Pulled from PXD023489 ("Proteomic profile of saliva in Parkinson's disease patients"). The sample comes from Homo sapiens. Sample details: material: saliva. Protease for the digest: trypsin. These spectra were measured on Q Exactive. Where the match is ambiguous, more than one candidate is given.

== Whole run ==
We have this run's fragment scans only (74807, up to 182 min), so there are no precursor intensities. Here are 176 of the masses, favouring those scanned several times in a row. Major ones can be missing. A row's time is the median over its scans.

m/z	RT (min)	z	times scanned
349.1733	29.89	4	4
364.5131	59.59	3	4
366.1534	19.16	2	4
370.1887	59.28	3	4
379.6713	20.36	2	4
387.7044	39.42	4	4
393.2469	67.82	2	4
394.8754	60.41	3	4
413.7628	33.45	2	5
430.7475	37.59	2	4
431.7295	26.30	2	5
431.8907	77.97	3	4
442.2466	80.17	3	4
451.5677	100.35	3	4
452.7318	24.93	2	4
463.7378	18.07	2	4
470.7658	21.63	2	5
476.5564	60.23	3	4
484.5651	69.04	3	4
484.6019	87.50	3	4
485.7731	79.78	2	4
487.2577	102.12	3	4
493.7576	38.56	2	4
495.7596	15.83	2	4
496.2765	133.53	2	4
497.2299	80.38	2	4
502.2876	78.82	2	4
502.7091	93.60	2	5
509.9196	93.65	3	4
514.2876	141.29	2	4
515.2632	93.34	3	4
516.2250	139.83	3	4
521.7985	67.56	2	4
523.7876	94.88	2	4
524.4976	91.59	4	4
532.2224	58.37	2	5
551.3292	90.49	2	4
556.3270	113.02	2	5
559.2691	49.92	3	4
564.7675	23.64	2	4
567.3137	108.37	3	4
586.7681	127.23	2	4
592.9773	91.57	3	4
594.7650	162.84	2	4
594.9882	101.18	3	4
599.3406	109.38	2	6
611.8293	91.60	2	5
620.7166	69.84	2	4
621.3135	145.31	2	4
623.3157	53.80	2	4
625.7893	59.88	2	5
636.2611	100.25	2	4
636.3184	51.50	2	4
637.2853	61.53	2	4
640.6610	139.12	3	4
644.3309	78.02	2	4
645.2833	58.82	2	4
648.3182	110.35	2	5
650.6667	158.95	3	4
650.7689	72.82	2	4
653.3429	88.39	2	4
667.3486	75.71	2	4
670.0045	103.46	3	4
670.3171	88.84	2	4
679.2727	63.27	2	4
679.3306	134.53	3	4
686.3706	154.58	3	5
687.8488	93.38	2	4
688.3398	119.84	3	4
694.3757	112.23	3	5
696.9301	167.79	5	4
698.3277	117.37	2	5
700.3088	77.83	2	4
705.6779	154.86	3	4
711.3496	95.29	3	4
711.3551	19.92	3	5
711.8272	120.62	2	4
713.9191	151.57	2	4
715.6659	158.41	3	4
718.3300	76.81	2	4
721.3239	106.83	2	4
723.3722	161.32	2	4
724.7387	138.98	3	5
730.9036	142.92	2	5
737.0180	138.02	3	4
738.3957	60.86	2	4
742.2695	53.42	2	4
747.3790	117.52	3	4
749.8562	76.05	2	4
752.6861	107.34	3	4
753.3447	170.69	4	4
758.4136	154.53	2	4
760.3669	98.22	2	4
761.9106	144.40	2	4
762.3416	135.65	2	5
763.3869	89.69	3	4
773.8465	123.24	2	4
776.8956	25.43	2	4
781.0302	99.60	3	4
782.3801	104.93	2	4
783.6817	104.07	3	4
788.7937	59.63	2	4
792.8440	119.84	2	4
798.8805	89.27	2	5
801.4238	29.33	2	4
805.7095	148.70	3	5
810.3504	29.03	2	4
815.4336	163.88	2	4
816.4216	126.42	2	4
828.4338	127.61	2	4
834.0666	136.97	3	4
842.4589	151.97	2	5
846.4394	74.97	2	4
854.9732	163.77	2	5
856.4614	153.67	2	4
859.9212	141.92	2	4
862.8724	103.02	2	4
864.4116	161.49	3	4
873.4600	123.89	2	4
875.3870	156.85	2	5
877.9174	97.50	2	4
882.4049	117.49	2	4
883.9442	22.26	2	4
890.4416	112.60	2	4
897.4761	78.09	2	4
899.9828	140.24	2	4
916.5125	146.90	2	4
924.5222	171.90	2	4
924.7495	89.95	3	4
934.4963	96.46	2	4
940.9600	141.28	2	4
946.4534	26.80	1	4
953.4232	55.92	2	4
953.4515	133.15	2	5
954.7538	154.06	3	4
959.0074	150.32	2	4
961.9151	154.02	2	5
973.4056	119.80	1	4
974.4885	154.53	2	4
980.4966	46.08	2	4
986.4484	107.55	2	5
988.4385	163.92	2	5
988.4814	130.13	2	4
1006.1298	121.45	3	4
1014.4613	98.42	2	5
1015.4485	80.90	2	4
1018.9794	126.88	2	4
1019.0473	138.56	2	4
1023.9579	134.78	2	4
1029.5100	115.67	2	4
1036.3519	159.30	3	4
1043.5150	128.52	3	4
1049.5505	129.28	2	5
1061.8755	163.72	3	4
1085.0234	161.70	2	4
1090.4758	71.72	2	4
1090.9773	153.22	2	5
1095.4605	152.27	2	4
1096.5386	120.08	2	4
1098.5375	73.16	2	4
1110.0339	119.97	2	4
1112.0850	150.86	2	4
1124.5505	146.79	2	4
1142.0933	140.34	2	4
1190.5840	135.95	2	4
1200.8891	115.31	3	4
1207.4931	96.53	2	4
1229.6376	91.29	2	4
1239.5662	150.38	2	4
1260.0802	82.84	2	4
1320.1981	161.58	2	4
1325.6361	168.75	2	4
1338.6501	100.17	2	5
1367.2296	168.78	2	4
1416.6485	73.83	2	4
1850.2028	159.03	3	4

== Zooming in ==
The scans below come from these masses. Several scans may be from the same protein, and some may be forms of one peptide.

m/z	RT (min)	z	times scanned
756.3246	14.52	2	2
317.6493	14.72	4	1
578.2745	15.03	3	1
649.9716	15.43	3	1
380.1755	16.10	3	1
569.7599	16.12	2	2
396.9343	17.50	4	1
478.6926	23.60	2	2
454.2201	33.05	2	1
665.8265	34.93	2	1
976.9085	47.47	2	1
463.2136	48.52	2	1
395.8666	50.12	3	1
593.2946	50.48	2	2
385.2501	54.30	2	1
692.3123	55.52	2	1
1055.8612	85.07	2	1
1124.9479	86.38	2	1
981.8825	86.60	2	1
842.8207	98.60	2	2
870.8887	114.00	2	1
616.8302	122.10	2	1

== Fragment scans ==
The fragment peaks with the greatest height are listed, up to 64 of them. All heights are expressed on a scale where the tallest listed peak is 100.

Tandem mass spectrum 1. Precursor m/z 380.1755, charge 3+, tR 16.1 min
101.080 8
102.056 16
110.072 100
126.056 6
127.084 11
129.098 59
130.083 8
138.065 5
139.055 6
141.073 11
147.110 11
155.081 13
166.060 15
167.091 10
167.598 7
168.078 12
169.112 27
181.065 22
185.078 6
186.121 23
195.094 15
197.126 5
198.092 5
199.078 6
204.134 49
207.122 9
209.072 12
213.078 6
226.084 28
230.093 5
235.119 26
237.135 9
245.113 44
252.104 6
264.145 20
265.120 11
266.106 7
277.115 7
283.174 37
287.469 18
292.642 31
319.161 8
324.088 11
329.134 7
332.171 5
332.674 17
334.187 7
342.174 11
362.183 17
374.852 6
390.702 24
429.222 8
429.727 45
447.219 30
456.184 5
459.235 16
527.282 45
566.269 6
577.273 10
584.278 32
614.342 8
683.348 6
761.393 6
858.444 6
Possible peptides: {"ENDPVHGADGK": "high, 99%"}
Protein: Serine protease inhibitor Kazal-type 5 (SPINK5, Q9NQ38)
Fragment assignments: 102.056 a1, 110.072 H immonium, 204.134 y2, 226.084 b2-H2O, 292.642 y6^2, 319.161 y3, 334.187 internal PVH, 342.174 y7^2, 390.702 y8^2, 447.219 y5, 566.269 y6-H2O, 577.273 internal PVHGAD, 584.278 y6, 683.348 y7

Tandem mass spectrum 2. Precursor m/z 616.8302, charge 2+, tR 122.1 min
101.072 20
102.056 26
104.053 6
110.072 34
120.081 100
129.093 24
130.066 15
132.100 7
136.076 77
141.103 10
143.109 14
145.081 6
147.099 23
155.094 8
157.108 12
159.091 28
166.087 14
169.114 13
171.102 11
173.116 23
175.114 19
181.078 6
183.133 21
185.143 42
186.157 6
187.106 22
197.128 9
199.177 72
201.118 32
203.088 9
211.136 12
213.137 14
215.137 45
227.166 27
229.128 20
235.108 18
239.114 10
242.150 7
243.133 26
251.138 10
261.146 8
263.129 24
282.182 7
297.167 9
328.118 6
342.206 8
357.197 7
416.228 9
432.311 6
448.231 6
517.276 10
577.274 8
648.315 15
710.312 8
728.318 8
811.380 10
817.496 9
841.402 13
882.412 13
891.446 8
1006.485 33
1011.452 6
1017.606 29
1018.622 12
Possible peptides: {"LLDSSTVTHLF": "medium, 65%", "another sequence or form": "very low, 35%"}
Protein: Proteasome subunit alpha type-6 (PSMA6, P60900), if the peptide is right
Fragment assignments: 110.072 H immonium, 120.081 F immonium, 166.087 y1, 199.177 a2, 342.206 b3, 416.228 y3, 517.276 y4, 891.446 y8, 1006.485 y9

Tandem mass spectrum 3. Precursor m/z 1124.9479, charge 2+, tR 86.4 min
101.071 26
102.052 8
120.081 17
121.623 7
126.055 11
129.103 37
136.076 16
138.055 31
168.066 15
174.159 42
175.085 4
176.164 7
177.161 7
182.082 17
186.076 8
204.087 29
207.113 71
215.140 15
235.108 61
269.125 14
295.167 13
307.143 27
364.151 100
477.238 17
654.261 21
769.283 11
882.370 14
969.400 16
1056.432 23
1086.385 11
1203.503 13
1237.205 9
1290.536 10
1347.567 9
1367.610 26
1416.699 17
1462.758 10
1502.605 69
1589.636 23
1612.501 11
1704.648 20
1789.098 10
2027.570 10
Possible peptides: {"ASQEEDSPDSFSSLDSEMC[Carbamidomethyl]K": "high, 99%"}
Protein: Serine protease inhibitor Kazal-type 5 (SPINK5, Q9NQ38)
Fragment assignments: 101.071 Q immonium, 120.081 F immonium, 129.103 y1-H2O, 269.125 b3-H2O, 307.143 y2, 654.261 y5, 769.283 y6, 882.370 y7, 969.400 y8, 1056.432 y9, 1203.503 y10, 1290.536 y11, 1502.605 y13, 1589.636 y14, 1704.648 y15

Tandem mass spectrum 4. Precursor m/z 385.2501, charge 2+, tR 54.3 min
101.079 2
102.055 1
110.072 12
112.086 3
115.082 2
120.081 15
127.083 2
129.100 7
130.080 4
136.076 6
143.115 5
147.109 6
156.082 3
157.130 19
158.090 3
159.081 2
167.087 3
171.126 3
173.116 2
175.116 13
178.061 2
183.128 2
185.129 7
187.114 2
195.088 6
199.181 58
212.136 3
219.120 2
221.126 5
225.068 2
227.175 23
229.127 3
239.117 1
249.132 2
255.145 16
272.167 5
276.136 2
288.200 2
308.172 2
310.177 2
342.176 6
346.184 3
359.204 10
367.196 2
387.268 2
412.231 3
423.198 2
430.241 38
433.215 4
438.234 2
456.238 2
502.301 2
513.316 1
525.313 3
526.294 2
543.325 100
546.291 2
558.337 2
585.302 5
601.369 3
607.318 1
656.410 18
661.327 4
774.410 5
Possible peptides: {"LLLASPR": "fairly high, 95%"}
Protein: Protein-arginine deiminase type-4 (PADI4, Q9UM07) (or a close relative)
Fragment assignments: 112.086 R-NH3 immonium, 158.090 y1-NH3, 175.116 y1, 185.129 internal LA, 199.181 a2, 227.175 b2, 255.145 y2-NH3, 342.176 y3-NH3, 359.204 y3, 412.231 y4-H2O, 430.241 y4, 525.313 y5-H2O, 526.294 y5-NH3, 543.325 y5, 656.410 y6

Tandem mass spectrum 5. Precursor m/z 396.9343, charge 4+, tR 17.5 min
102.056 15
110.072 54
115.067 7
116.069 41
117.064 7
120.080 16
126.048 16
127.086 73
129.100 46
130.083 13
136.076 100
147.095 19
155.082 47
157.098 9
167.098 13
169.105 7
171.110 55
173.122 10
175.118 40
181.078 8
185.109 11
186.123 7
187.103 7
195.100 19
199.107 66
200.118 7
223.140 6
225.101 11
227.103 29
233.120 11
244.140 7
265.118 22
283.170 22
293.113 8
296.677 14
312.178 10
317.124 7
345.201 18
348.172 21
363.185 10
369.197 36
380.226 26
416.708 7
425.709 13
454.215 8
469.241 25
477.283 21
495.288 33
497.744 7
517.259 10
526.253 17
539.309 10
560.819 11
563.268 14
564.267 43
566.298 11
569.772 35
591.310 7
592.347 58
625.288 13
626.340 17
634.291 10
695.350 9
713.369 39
Possible peptides: {"GPYESGSGHSSGLGHR": "high, 99%"}
Protein: Hornerin (HRNR, Q86YZ3)
Fragment assignments: 102.056 E immonium, 110.072 H immonium, 127.086 a2, 136.076 Y immonium, 155.082 b2, 175.118 y1, 312.178 y2, 369.197 y3, 416.708 y8-H2O^2, 497.744 y10^2, 526.253 y11^2, 539.309 y5, 569.772 y12^2, 625.288 y13-H2O^2, 626.340 y6, 634.291 y13^2, 713.369 y7

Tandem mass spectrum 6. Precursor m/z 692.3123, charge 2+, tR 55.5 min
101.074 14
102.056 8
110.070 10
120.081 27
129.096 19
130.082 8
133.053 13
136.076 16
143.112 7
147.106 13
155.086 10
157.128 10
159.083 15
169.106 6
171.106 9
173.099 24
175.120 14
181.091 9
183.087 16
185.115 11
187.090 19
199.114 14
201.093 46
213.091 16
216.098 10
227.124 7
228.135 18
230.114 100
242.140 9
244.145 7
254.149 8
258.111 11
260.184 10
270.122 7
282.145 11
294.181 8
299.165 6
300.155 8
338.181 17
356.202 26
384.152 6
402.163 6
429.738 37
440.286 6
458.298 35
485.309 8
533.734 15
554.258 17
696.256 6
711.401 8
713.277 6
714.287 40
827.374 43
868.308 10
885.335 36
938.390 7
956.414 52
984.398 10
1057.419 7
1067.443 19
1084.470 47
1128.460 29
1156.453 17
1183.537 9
Possible peptides: {"EAVQELC[Carbamidomethyl]SEYR": "high, 99%"}
Protein: Serine protease inhibitor Kazal-type 5 (SPINK5, Q9NQ38)
Fragment assignments: 102.056 a1, 136.076 Y immonium, 175.120 y1, 282.145 b3-H2O, 300.155 b3, 338.181 y2, 533.734 y8-H2O^2, 554.258 y4, 714.287 y5, 827.374 y6, 938.390 y7-H2O, 956.414 y7, 1067.443 y8-NH3, 1084.470 y8, 1183.537 y9

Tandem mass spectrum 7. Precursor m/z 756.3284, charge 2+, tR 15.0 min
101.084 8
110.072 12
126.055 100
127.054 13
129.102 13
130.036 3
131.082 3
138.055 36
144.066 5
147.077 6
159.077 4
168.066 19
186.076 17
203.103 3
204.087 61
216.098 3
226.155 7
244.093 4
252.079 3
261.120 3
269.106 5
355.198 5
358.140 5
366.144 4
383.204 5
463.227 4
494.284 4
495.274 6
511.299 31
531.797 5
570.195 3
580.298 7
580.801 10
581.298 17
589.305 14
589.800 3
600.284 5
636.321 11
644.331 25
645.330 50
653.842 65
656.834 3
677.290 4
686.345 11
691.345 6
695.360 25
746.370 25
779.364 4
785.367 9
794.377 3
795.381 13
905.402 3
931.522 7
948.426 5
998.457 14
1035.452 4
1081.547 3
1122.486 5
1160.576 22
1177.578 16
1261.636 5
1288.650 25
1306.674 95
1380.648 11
Possible peptides: {"SAGSSSSYGQHGSGSR": "fairly high, 85%", "another sequence or form": "very low, 15%"}
Protein: Hornerin (HRNR, Q86YZ3)
Fragment assignments: 110.072 H immonium, 131.082 a2, 159.077 b2, 216.098 b3, 463.227 y5, 600.284 y6, 677.290 y14^2, 785.367 y8, 948.426 y9, 1035.452 y10, 1122.486 y11

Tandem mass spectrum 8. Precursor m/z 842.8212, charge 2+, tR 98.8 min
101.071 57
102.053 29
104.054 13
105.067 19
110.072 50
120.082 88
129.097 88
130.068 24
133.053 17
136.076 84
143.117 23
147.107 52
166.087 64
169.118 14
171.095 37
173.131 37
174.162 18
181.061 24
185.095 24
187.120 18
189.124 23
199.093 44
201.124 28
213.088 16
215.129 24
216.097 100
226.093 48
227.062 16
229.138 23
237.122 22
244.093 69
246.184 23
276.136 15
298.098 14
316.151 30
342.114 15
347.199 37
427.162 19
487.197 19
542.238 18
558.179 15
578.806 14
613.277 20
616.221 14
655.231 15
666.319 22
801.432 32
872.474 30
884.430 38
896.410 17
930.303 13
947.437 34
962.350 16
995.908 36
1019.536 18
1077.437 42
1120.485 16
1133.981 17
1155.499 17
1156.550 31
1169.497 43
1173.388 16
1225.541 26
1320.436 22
Possible peptides: {"NEDQEMC[Carbamidomethyl]HEFQAF": "medium, 75%", "another sequence or form": "very low, 25%"}
Protein: Serine protease inhibitor Kazal-type 5 (SPINK5, Q9NQ38), if the peptide is right
Fragment assignments: 101.071 Q immonium, 102.053 E immonium, 104.054 M immonium, 110.072 H immonium, 120.082 F immonium, 166.087 y1, 216.097 a2, 227.062 b2-NH3, 237.122 y2, 244.093 b2, 542.238 internal HEFQ, 558.179 internal EMC[Carbamidomethyl]H, 616.221 b5, 1173.388 b9, 1320.436 b10

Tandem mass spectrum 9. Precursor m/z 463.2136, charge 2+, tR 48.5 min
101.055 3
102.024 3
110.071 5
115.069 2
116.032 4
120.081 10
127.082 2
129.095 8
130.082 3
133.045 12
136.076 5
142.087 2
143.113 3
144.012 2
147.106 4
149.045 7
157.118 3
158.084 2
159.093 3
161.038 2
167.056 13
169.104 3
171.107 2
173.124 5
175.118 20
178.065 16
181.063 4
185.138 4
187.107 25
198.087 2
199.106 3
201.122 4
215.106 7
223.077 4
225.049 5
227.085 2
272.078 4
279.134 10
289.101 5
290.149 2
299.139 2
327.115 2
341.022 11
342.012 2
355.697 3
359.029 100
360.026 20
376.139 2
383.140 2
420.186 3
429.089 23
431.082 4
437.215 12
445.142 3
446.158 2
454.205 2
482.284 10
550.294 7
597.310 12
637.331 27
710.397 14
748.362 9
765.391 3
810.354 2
Possible peptides: {"C[Carbamidomethyl]QSIFDR": "high, 99%"}
Protein: Serine protease inhibitor Kazal-type 5 (SPINK5, Q9NQ38)
Fragment assignments: 120.081 F immonium, 133.045 a1, 175.118 y1, 289.101 b2, 290.149 y2, 420.186 y3-NH3, 437.215 y3, 454.205 p-H2O^2, 550.294 y4, 637.331 y5, 748.362 y6-NH3, 765.391 y6

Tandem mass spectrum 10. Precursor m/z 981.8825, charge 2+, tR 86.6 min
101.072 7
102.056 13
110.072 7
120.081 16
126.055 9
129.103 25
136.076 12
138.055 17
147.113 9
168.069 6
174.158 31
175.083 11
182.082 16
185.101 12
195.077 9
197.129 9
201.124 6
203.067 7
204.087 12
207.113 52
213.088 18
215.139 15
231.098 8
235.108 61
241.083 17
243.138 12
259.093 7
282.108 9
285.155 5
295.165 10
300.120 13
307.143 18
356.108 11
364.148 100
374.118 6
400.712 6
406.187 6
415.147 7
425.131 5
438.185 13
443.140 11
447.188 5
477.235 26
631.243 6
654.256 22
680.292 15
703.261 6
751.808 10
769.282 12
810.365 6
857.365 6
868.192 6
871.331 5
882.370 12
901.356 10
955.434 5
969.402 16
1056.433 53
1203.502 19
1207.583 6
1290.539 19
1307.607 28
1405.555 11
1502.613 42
Relative to scan 3, this peptide measures about 286.13 Da lighter. Recurring here: scan 3's y5, y6, y7, y8, y9, y10, y11 and y13.
Possible peptides: {"EEDSPDSFSSLDSEMC[Carbamidomethyl]K": "high, 99%"}
Protein: Serine protease inhibitor Kazal-type 5 (SPINK5, Q9NQ38)
Fragment assignments: 102.056 a1, 120.081 F immonium, 129.103 y1-H2O, 147.113 y1, 231.098 a2, 241.083 b2-H2O, 259.093 b2, 282.108 internal DSP-H2O, 300.120 internal DSP, 307.143 y2, 356.108 b3-H2O, 374.118 b3, 415.147 internal DSPD, 438.185 y3, 443.140 b4-H2O, 447.188 internal PDSF, 654.256 y5, 751.808 y13^2, 769.282 y6, 882.370 y7, 969.402 y8, 1056.433 y9, 1203.502 y10, 1290.539 y11, 1405.555 y12, 1502.613 y13

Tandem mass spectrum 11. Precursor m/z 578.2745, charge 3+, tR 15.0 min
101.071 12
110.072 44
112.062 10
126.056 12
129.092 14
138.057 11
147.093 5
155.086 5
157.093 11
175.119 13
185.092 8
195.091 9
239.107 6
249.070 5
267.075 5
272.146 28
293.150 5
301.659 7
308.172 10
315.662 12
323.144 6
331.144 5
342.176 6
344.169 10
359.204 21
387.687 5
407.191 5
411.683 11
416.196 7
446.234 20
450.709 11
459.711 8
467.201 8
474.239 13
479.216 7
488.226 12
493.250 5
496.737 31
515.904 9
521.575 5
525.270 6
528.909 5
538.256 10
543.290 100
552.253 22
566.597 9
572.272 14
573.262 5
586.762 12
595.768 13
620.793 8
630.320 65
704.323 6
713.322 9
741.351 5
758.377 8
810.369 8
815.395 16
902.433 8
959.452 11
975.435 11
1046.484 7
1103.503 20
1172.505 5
Possible peptides: {"LGHGQHGSGSGQSPSPSR": "high, 99%"}
Protein: Hornerin (HRNR, Q86YZ3)
Fragment assignments: 101.071 Q immonium, 110.072 H immonium, 175.119 y1, 185.092 internal SP, 272.146 y5^2, 308.172 b3, 315.662 b6^2, 323.144 internal HGQ, 342.176 y3-NH3, 344.169 b7^2, 359.204 y3, 387.687 b8^2, 407.191 b9-H2O^2, 416.196 b9^2, 446.234 y4, 450.709 b10-H2O^2, 459.711 b10^2, 479.216 b11-H2O^2, 488.226 b11^2, 493.250 b5, 521.575 y16^3, 525.270 y5-H2O, 543.290 y5, 552.253 b12^2, 572.272 p-H2O^3, 586.762 b13-H2O^2, 595.768 b13^2, 620.793 y13^2, 630.320 b6, 704.323 y15-H2O^2, 713.322 y15^2, 741.351 y7-NH3, 758.377 y7, 810.369 y17^2, 815.395 y8, 902.433 y9, 959.452 y10, 975.435 b11, 1046.484 y11, 1103.503 b12, 1172.505 b13-H2O

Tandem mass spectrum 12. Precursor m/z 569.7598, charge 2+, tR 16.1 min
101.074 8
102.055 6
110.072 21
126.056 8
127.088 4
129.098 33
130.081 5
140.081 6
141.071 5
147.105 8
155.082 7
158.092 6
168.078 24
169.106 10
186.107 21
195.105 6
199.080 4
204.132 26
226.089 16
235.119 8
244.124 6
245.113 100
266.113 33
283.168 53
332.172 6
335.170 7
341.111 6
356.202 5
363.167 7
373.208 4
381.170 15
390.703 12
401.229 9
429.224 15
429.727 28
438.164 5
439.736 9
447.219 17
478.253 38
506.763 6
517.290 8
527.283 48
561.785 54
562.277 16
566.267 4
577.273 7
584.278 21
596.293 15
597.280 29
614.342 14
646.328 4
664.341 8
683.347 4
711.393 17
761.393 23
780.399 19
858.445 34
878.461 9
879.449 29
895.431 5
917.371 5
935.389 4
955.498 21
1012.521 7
The same neutral mass as scan 1, in a different charge state and at about the same time. Recurring here: that scan's y2, y5, y6, y7 and y8^2.
Possible peptides: {"ENDPVHGADGK": "high, 99%"}
Protein: Serine protease inhibitor Kazal-type 5 (SPINK5, Q9NQ38)
Fragment assignments: 102.055 a1, 110.072 H immonium, 204.132 y2, 341.111 b3-H2O, 390.703 y8^2, 438.164 b4-H2O, 447.219 y5, 566.267 y6-H2O, 584.278 y6, 683.347 y7, 780.399 y8, 895.431 y9, 917.371 b9-H2O, 935.389 b9

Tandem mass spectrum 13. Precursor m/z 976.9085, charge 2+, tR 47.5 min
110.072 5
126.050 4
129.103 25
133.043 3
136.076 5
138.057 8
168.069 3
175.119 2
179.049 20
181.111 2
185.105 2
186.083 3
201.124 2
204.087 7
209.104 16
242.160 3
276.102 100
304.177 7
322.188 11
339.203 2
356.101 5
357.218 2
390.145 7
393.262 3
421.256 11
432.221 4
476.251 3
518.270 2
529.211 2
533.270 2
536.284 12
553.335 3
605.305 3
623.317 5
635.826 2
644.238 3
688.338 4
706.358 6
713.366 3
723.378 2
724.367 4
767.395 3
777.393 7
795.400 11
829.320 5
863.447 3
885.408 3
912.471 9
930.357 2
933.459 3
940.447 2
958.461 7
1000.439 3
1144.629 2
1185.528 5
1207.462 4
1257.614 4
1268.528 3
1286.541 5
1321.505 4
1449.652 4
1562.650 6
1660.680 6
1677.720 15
Possible peptides: {"DLKPVC[Carbamidomethyl]GDDGQTYNNPC[Carbamidomethyl]": "high, 99%"}
Protein: Serine protease inhibitor Kazal-type 5 (SPINK5, Q9NQ38)
Fragment assignments: 133.043 C(cam) immonium, 136.076 Y immonium, 179.049 y1, 201.124 a2, 276.102 y2, 339.203 b3-H2O, 357.218 b3, 390.145 y3, 529.211 internal PVC[Carbamidomethyl]GD, 553.335 b5, 644.238 internal PVC[Carbamidomethyl]GDD, 713.366 b6, 885.408 b8, 1000.439 b9, 1185.528 b11, 1660.680 b15-NH3, 1677.720 b15

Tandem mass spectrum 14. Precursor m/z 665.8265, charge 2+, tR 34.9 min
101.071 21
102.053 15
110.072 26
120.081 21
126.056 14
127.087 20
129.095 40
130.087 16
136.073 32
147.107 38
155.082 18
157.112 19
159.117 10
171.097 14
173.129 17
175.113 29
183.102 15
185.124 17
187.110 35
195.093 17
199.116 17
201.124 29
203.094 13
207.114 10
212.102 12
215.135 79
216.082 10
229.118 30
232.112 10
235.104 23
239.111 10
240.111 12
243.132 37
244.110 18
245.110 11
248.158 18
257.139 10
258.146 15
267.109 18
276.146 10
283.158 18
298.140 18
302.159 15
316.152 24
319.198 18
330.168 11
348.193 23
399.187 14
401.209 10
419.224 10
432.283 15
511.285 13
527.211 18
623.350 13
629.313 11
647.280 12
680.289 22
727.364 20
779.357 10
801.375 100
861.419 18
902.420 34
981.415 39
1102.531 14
Possible peptides: {"LDSLTPANEDQK": "medium, 65%", "another sequence or form": "very low, 35%"}
Protein: 60 kDa heat shock protein, mitochondrial (HSPD1, P10809), if the peptide is right
Fragment assignments: 101.071 Q immonium, 130.087 y1-NH3, 201.124 a2, 229.118 b2, 258.146 y2-NH3, 298.140 b3-H2O, 316.152 b3, 527.211 internal PANED, 801.375 y7, 902.420 y8, 1102.531 y10

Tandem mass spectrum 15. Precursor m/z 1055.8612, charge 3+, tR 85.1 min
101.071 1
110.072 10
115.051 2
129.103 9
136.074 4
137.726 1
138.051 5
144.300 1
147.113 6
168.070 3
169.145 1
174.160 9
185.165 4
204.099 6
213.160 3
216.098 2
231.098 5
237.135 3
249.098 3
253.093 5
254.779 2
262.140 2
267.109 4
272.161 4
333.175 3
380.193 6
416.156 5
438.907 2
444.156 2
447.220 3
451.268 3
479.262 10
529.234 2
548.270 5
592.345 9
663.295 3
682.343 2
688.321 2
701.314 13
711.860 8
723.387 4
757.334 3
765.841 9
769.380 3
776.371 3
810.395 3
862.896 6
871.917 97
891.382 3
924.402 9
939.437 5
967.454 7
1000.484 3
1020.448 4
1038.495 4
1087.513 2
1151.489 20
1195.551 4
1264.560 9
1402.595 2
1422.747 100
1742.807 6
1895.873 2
Possible peptides: unidentified

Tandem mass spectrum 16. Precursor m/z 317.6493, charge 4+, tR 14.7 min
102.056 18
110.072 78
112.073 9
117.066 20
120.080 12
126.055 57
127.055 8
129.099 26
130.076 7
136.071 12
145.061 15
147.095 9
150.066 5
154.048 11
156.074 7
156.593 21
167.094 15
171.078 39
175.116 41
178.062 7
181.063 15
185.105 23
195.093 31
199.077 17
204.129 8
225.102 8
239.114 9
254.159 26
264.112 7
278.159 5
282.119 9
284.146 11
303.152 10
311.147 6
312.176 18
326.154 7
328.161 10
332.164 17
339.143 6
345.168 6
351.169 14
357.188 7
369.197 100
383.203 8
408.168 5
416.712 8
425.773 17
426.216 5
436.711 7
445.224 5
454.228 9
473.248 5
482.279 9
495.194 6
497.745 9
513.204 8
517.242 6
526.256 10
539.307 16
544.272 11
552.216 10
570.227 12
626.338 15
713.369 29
Against scan 5, the neutral mass is about 317.14 Da lighter. Recurring here: that scan's y1, y2, y3, y5, y6, y7, y10^2 and y11^2.
Possible peptides: {"ESGSGHSSGLGHR": "high, 99%"}
Protein: Hornerin (HRNR, Q86YZ3)
Fragment assignments: 102.056 a1, 110.072 H immonium, 117.066 internal SG-CO, 145.061 internal SG, 156.593 y2^2, 175.116 y1, 185.105 y3^2, 282.119 internal SGH, 284.146 y8^3, 303.152 y9^3, 312.176 y2, 332.164 y10^3, 339.143 internal GSGH, 351.169 y11^3, 357.188 y7^2, 369.197 y3, 416.712 y8-H2O^2, 445.224 y9-H2O^2, 454.228 y9^2, 482.279 y4, 497.745 y10^2, 517.242 y11-H2O^2, 526.256 y11^2, 539.307 y5, 626.338 y6, 713.369 y7

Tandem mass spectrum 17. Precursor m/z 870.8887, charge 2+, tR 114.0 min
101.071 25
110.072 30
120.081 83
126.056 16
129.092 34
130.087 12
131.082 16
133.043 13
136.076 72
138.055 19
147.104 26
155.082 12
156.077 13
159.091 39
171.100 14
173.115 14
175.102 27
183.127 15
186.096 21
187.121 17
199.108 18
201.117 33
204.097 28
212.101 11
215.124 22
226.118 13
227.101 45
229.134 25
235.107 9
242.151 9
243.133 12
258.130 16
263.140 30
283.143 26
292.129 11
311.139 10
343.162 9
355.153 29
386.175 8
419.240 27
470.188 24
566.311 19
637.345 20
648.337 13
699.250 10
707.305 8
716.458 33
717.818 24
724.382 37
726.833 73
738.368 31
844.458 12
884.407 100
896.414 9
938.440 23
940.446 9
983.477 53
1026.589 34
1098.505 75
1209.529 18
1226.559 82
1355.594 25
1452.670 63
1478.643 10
Possible peptides: {"SSNPEQDVC[Carbamidomethyl]SAFRPF": "high, 99%"}
Protein: Serine protease inhibitor Kazal-type 5 (SPINK5, Q9NQ38)
Fragment assignments: 101.071 Q immonium, 120.081 F immonium, 133.043 C(cam) immonium, 199.108 internal PE-CO, 212.101 internal NP, 227.101 internal PE, 263.140 y2, 343.162 internal QDV, 419.240 y3, 470.188 internal PEQD, 566.311 y4, 637.345 y5, 717.818 y12-H2O^2, 724.382 y6, 726.833 y12^2, 884.407 y7, 983.477 y8, 1098.505 y9, 1209.529 y10-NH3, 1226.559 y10, 1355.594 y11, 1452.670 y12, 1478.643 b13

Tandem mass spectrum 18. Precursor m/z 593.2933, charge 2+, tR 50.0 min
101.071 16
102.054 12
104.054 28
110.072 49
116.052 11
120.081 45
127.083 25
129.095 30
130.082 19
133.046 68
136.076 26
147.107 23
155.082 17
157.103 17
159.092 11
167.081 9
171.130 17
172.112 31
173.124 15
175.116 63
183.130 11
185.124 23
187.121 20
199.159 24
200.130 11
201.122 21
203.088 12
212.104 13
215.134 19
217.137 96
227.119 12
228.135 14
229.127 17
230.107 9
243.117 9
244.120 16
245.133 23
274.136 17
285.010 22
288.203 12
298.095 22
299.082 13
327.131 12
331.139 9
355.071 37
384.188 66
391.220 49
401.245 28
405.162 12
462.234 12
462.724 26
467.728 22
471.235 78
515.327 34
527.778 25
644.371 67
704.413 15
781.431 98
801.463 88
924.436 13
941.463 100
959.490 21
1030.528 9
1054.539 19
Possible peptides: {"MLC[Carbamidomethyl]HENLIR": "fairly high, 90%"}
Protein: Serine protease inhibitor Kazal-type 5 (SPINK5, Q9NQ38)
Fragment assignments: 102.054 E immonium, 104.054 M immonium, 110.072 H immonium, 175.116 y1, 217.137 a2, 227.119 b2-H2O, 228.135 internal NL, 245.133 b2, 288.203 y2, 298.095 internal C[Carbamidomethyl]H, 327.131 b5-H2O^2, 391.220 y6^2, 405.162 b3, 462.234 y7-H2O^2, 462.724 y7-NH3^2, 471.235 y7^2, 515.327 y4, 527.778 y8^2, 644.371 y5, 781.431 y6, 924.436 y7-NH3, 941.463 y7, 1054.539 y8

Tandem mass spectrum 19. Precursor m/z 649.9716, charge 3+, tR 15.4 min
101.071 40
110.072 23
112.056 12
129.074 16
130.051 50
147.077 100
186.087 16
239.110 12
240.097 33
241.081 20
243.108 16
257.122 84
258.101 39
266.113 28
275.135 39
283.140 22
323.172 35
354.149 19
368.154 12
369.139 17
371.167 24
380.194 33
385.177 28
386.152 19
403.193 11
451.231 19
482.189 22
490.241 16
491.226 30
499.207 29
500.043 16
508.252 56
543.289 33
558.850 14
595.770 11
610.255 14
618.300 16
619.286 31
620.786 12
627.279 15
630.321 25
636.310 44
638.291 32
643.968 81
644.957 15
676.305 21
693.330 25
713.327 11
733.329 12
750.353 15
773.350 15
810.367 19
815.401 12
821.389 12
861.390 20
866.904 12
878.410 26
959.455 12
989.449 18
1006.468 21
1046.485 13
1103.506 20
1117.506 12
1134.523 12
Relative to scan 11, this peptide measures about 215.09 Da heavier. The peaks in common include that scan's y5, y8, y10, y13^2, y15^2 and y17^2. Moved by the same mass, divided by the ion's charge: scan 11's b11^2 to 595.770 (b13^2 here).
Possible peptides: {"QSLGHGQHGSGSGQSPSPSR": "high, 99%"}
Protein: Hornerin (HRNR, Q86YZ3)
Fragment assignments: 101.071 a1, 110.072 H immonium, 543.289 y5, 595.770 b13^2, 620.786 y13^2, 630.321 y6, 643.968 p-H2O^3, 676.305 y14-NH3^2, 713.327 y15^2, 773.350 y16-NH3^2, 810.367 y17^2, 815.401 y8, 866.904 y18^2, 959.455 y10, 989.449 b10, 1046.485 b11, 1103.506 y12

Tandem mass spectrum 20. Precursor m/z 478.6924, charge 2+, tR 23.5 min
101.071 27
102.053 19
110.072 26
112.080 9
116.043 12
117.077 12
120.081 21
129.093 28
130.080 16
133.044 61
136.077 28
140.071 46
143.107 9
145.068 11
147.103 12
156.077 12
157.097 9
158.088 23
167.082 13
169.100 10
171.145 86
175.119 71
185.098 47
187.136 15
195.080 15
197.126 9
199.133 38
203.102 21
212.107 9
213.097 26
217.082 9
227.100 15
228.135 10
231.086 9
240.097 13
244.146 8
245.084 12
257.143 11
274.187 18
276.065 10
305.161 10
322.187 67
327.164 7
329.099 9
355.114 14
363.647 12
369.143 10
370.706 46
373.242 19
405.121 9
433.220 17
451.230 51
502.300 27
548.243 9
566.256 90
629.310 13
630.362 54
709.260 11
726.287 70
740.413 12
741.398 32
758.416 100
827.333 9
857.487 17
Possible peptides: {"ETC[Carbamidomethyl]DEFR": "high, 99%"}
Protein: Serine protease inhibitor Kazal-type 5 (SPINK5, Q9NQ38)
Fragment assignments: 120.081 F immonium, 133.044 C(cam) immonium, 175.119 y1, 203.102 a2, 305.161 y2-NH3, 322.187 y2, 363.647 y5^2, 433.220 y3-H2O, 451.230 y3, 548.243 y4-H2O, 566.256 y4, 709.260 y5-NH3, 726.287 y5, 827.333 y6

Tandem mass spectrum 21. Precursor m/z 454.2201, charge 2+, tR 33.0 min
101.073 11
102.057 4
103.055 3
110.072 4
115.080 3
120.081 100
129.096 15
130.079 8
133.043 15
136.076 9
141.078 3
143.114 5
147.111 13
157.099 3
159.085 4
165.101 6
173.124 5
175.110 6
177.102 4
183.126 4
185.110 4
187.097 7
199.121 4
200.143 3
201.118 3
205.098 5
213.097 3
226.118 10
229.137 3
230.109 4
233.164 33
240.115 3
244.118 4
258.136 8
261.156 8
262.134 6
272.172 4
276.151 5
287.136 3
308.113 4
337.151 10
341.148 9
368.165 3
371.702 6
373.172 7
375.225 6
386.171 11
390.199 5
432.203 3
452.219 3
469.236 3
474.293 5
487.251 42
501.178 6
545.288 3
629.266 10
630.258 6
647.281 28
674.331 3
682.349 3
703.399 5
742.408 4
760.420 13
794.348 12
Possible peptides: {"LFC[Carbamidomethyl]PQDK": "high, 98%"}
Protein: Serine protease inhibitor Kazal-type 5 (SPINK5, Q9NQ38)
Fragment assignments: 120.081 F immonium, 133.043 C(cam) immonium, 147.111 y1, 226.118 internal PQ, 233.164 a2, 261.156 b2, 373.172 y3-NH3, 390.199 y3, 469.236 y4-H2O, 487.251 y4, 501.178 internal C[Carbamidomethyl]PQD, 629.266 b5-NH3, 630.258 y5-NH3, 647.281 y5, 794.348 y6

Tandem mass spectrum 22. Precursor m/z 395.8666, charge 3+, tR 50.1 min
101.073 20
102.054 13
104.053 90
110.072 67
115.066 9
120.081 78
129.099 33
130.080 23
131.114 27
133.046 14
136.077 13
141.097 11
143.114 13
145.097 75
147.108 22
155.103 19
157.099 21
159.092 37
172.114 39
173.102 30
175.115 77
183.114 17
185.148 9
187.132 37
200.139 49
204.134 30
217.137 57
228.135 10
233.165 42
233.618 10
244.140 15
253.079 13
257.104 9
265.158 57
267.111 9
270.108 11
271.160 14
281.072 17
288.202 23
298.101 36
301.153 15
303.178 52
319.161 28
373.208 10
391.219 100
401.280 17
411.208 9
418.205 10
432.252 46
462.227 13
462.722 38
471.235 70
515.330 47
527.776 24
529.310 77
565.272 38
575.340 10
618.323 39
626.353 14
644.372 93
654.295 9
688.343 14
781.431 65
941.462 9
The same neutral mass as scan 18, at another charge and at about the same time. Recurring here: scan 18's y2, y4, y5, y6, y6^2, y7, y7^2 and y8^2.
Possible peptides: {"MLC[Carbamidomethyl]HENLIR": "high, 99%"}
Protein: Serine protease inhibitor Kazal-type 5 (SPINK5, Q9NQ38)
Fragment assignments: 102.054 E immonium, 104.053 M immonium, 110.072 H immonium, 217.137 a2, 288.202 y2, 391.219 y6^2, 462.227 y7-H2O^2, 462.722 y7-NH3^2, 471.235 y7^2, 515.330 y4, 527.776 y8^2, 644.372 y5, 781.431 y6, 941.462 y7

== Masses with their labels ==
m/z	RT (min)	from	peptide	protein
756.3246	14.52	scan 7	SAGSSSSYGQHGSGSR	HRNR
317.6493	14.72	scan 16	ESGSGHSSGLGHR	HRNR
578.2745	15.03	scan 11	LGHGQHGSGSGQSPSPSR	HRNR
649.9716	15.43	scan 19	QSLGHGQHGSGSGQSPSPSR	HRNR
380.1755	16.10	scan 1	ENDPVHGADGK	SPINK5
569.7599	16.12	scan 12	ENDPVHGADGK	SPINK5
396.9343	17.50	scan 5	GPYESGSGHSSGLGHR	HRNR
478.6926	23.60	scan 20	ETC[Carbamidomethyl]DEFR	SPINK5
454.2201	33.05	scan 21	LFC[Carbamidomethyl]PQDK	SPINK5
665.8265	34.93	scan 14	LDSLTPANEDQK (uncertain)	HSPD1, if the peptide is right
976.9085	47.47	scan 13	DLKPVC[Carbamidomethyl]GDDGQTYNNPC[Carbamidomethyl]	SPINK5
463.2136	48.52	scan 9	C[Carbamidomethyl]QSIFDR	SPINK5
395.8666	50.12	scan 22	MLC[Carbamidomethyl]HENLIR	SPINK5
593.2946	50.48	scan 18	MLC[Carbamidomethyl]HENLIR	SPINK5
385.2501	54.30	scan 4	LLLASPR	PADI4 (or a close relative)
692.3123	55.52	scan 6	EAVQELC[Carbamidomethyl]SEYR	SPINK5
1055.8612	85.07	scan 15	not assigned	-
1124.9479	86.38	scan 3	ASQEEDSPDSFSSLDSEMC[Carbamidomethyl]K	SPINK5
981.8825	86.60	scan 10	EEDSPDSFSSLDSEMC[Carbamidomethyl]K	SPINK5
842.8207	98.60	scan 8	NEDQEMC[Carbamidomethyl]HEFQAF (uncertain)	SPINK5, if the peptide is right
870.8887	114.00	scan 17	SSNPEQDVC[Carbamidomethyl]SAFRPF	SPINK5
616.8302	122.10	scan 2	LLDSSTVTHLF (uncertain)	PSMA6, if the peptide is right

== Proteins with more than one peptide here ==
- Scans 1, 3, 6, 9, 10, 12, 13, 17, 18, 20, 21 and 22: 10 peptides of Serine protease inhibitor Kazal-type 5 (SPINK5, Q9NQ38). These scans cover residues 42-48, 153-167, 561-571, 630-636, 885-891, 933-943, 975-994 and 1009-1034 of its 1064 residues. Scan 8 may belong here too.
- Scans 5, 7, 11, 16 and 19: 5 peptides of Hornerin (HRNR, Q86YZ3). These scans cover residues 510-525, 992-1011 and 1038-1053 of its 2850 residues.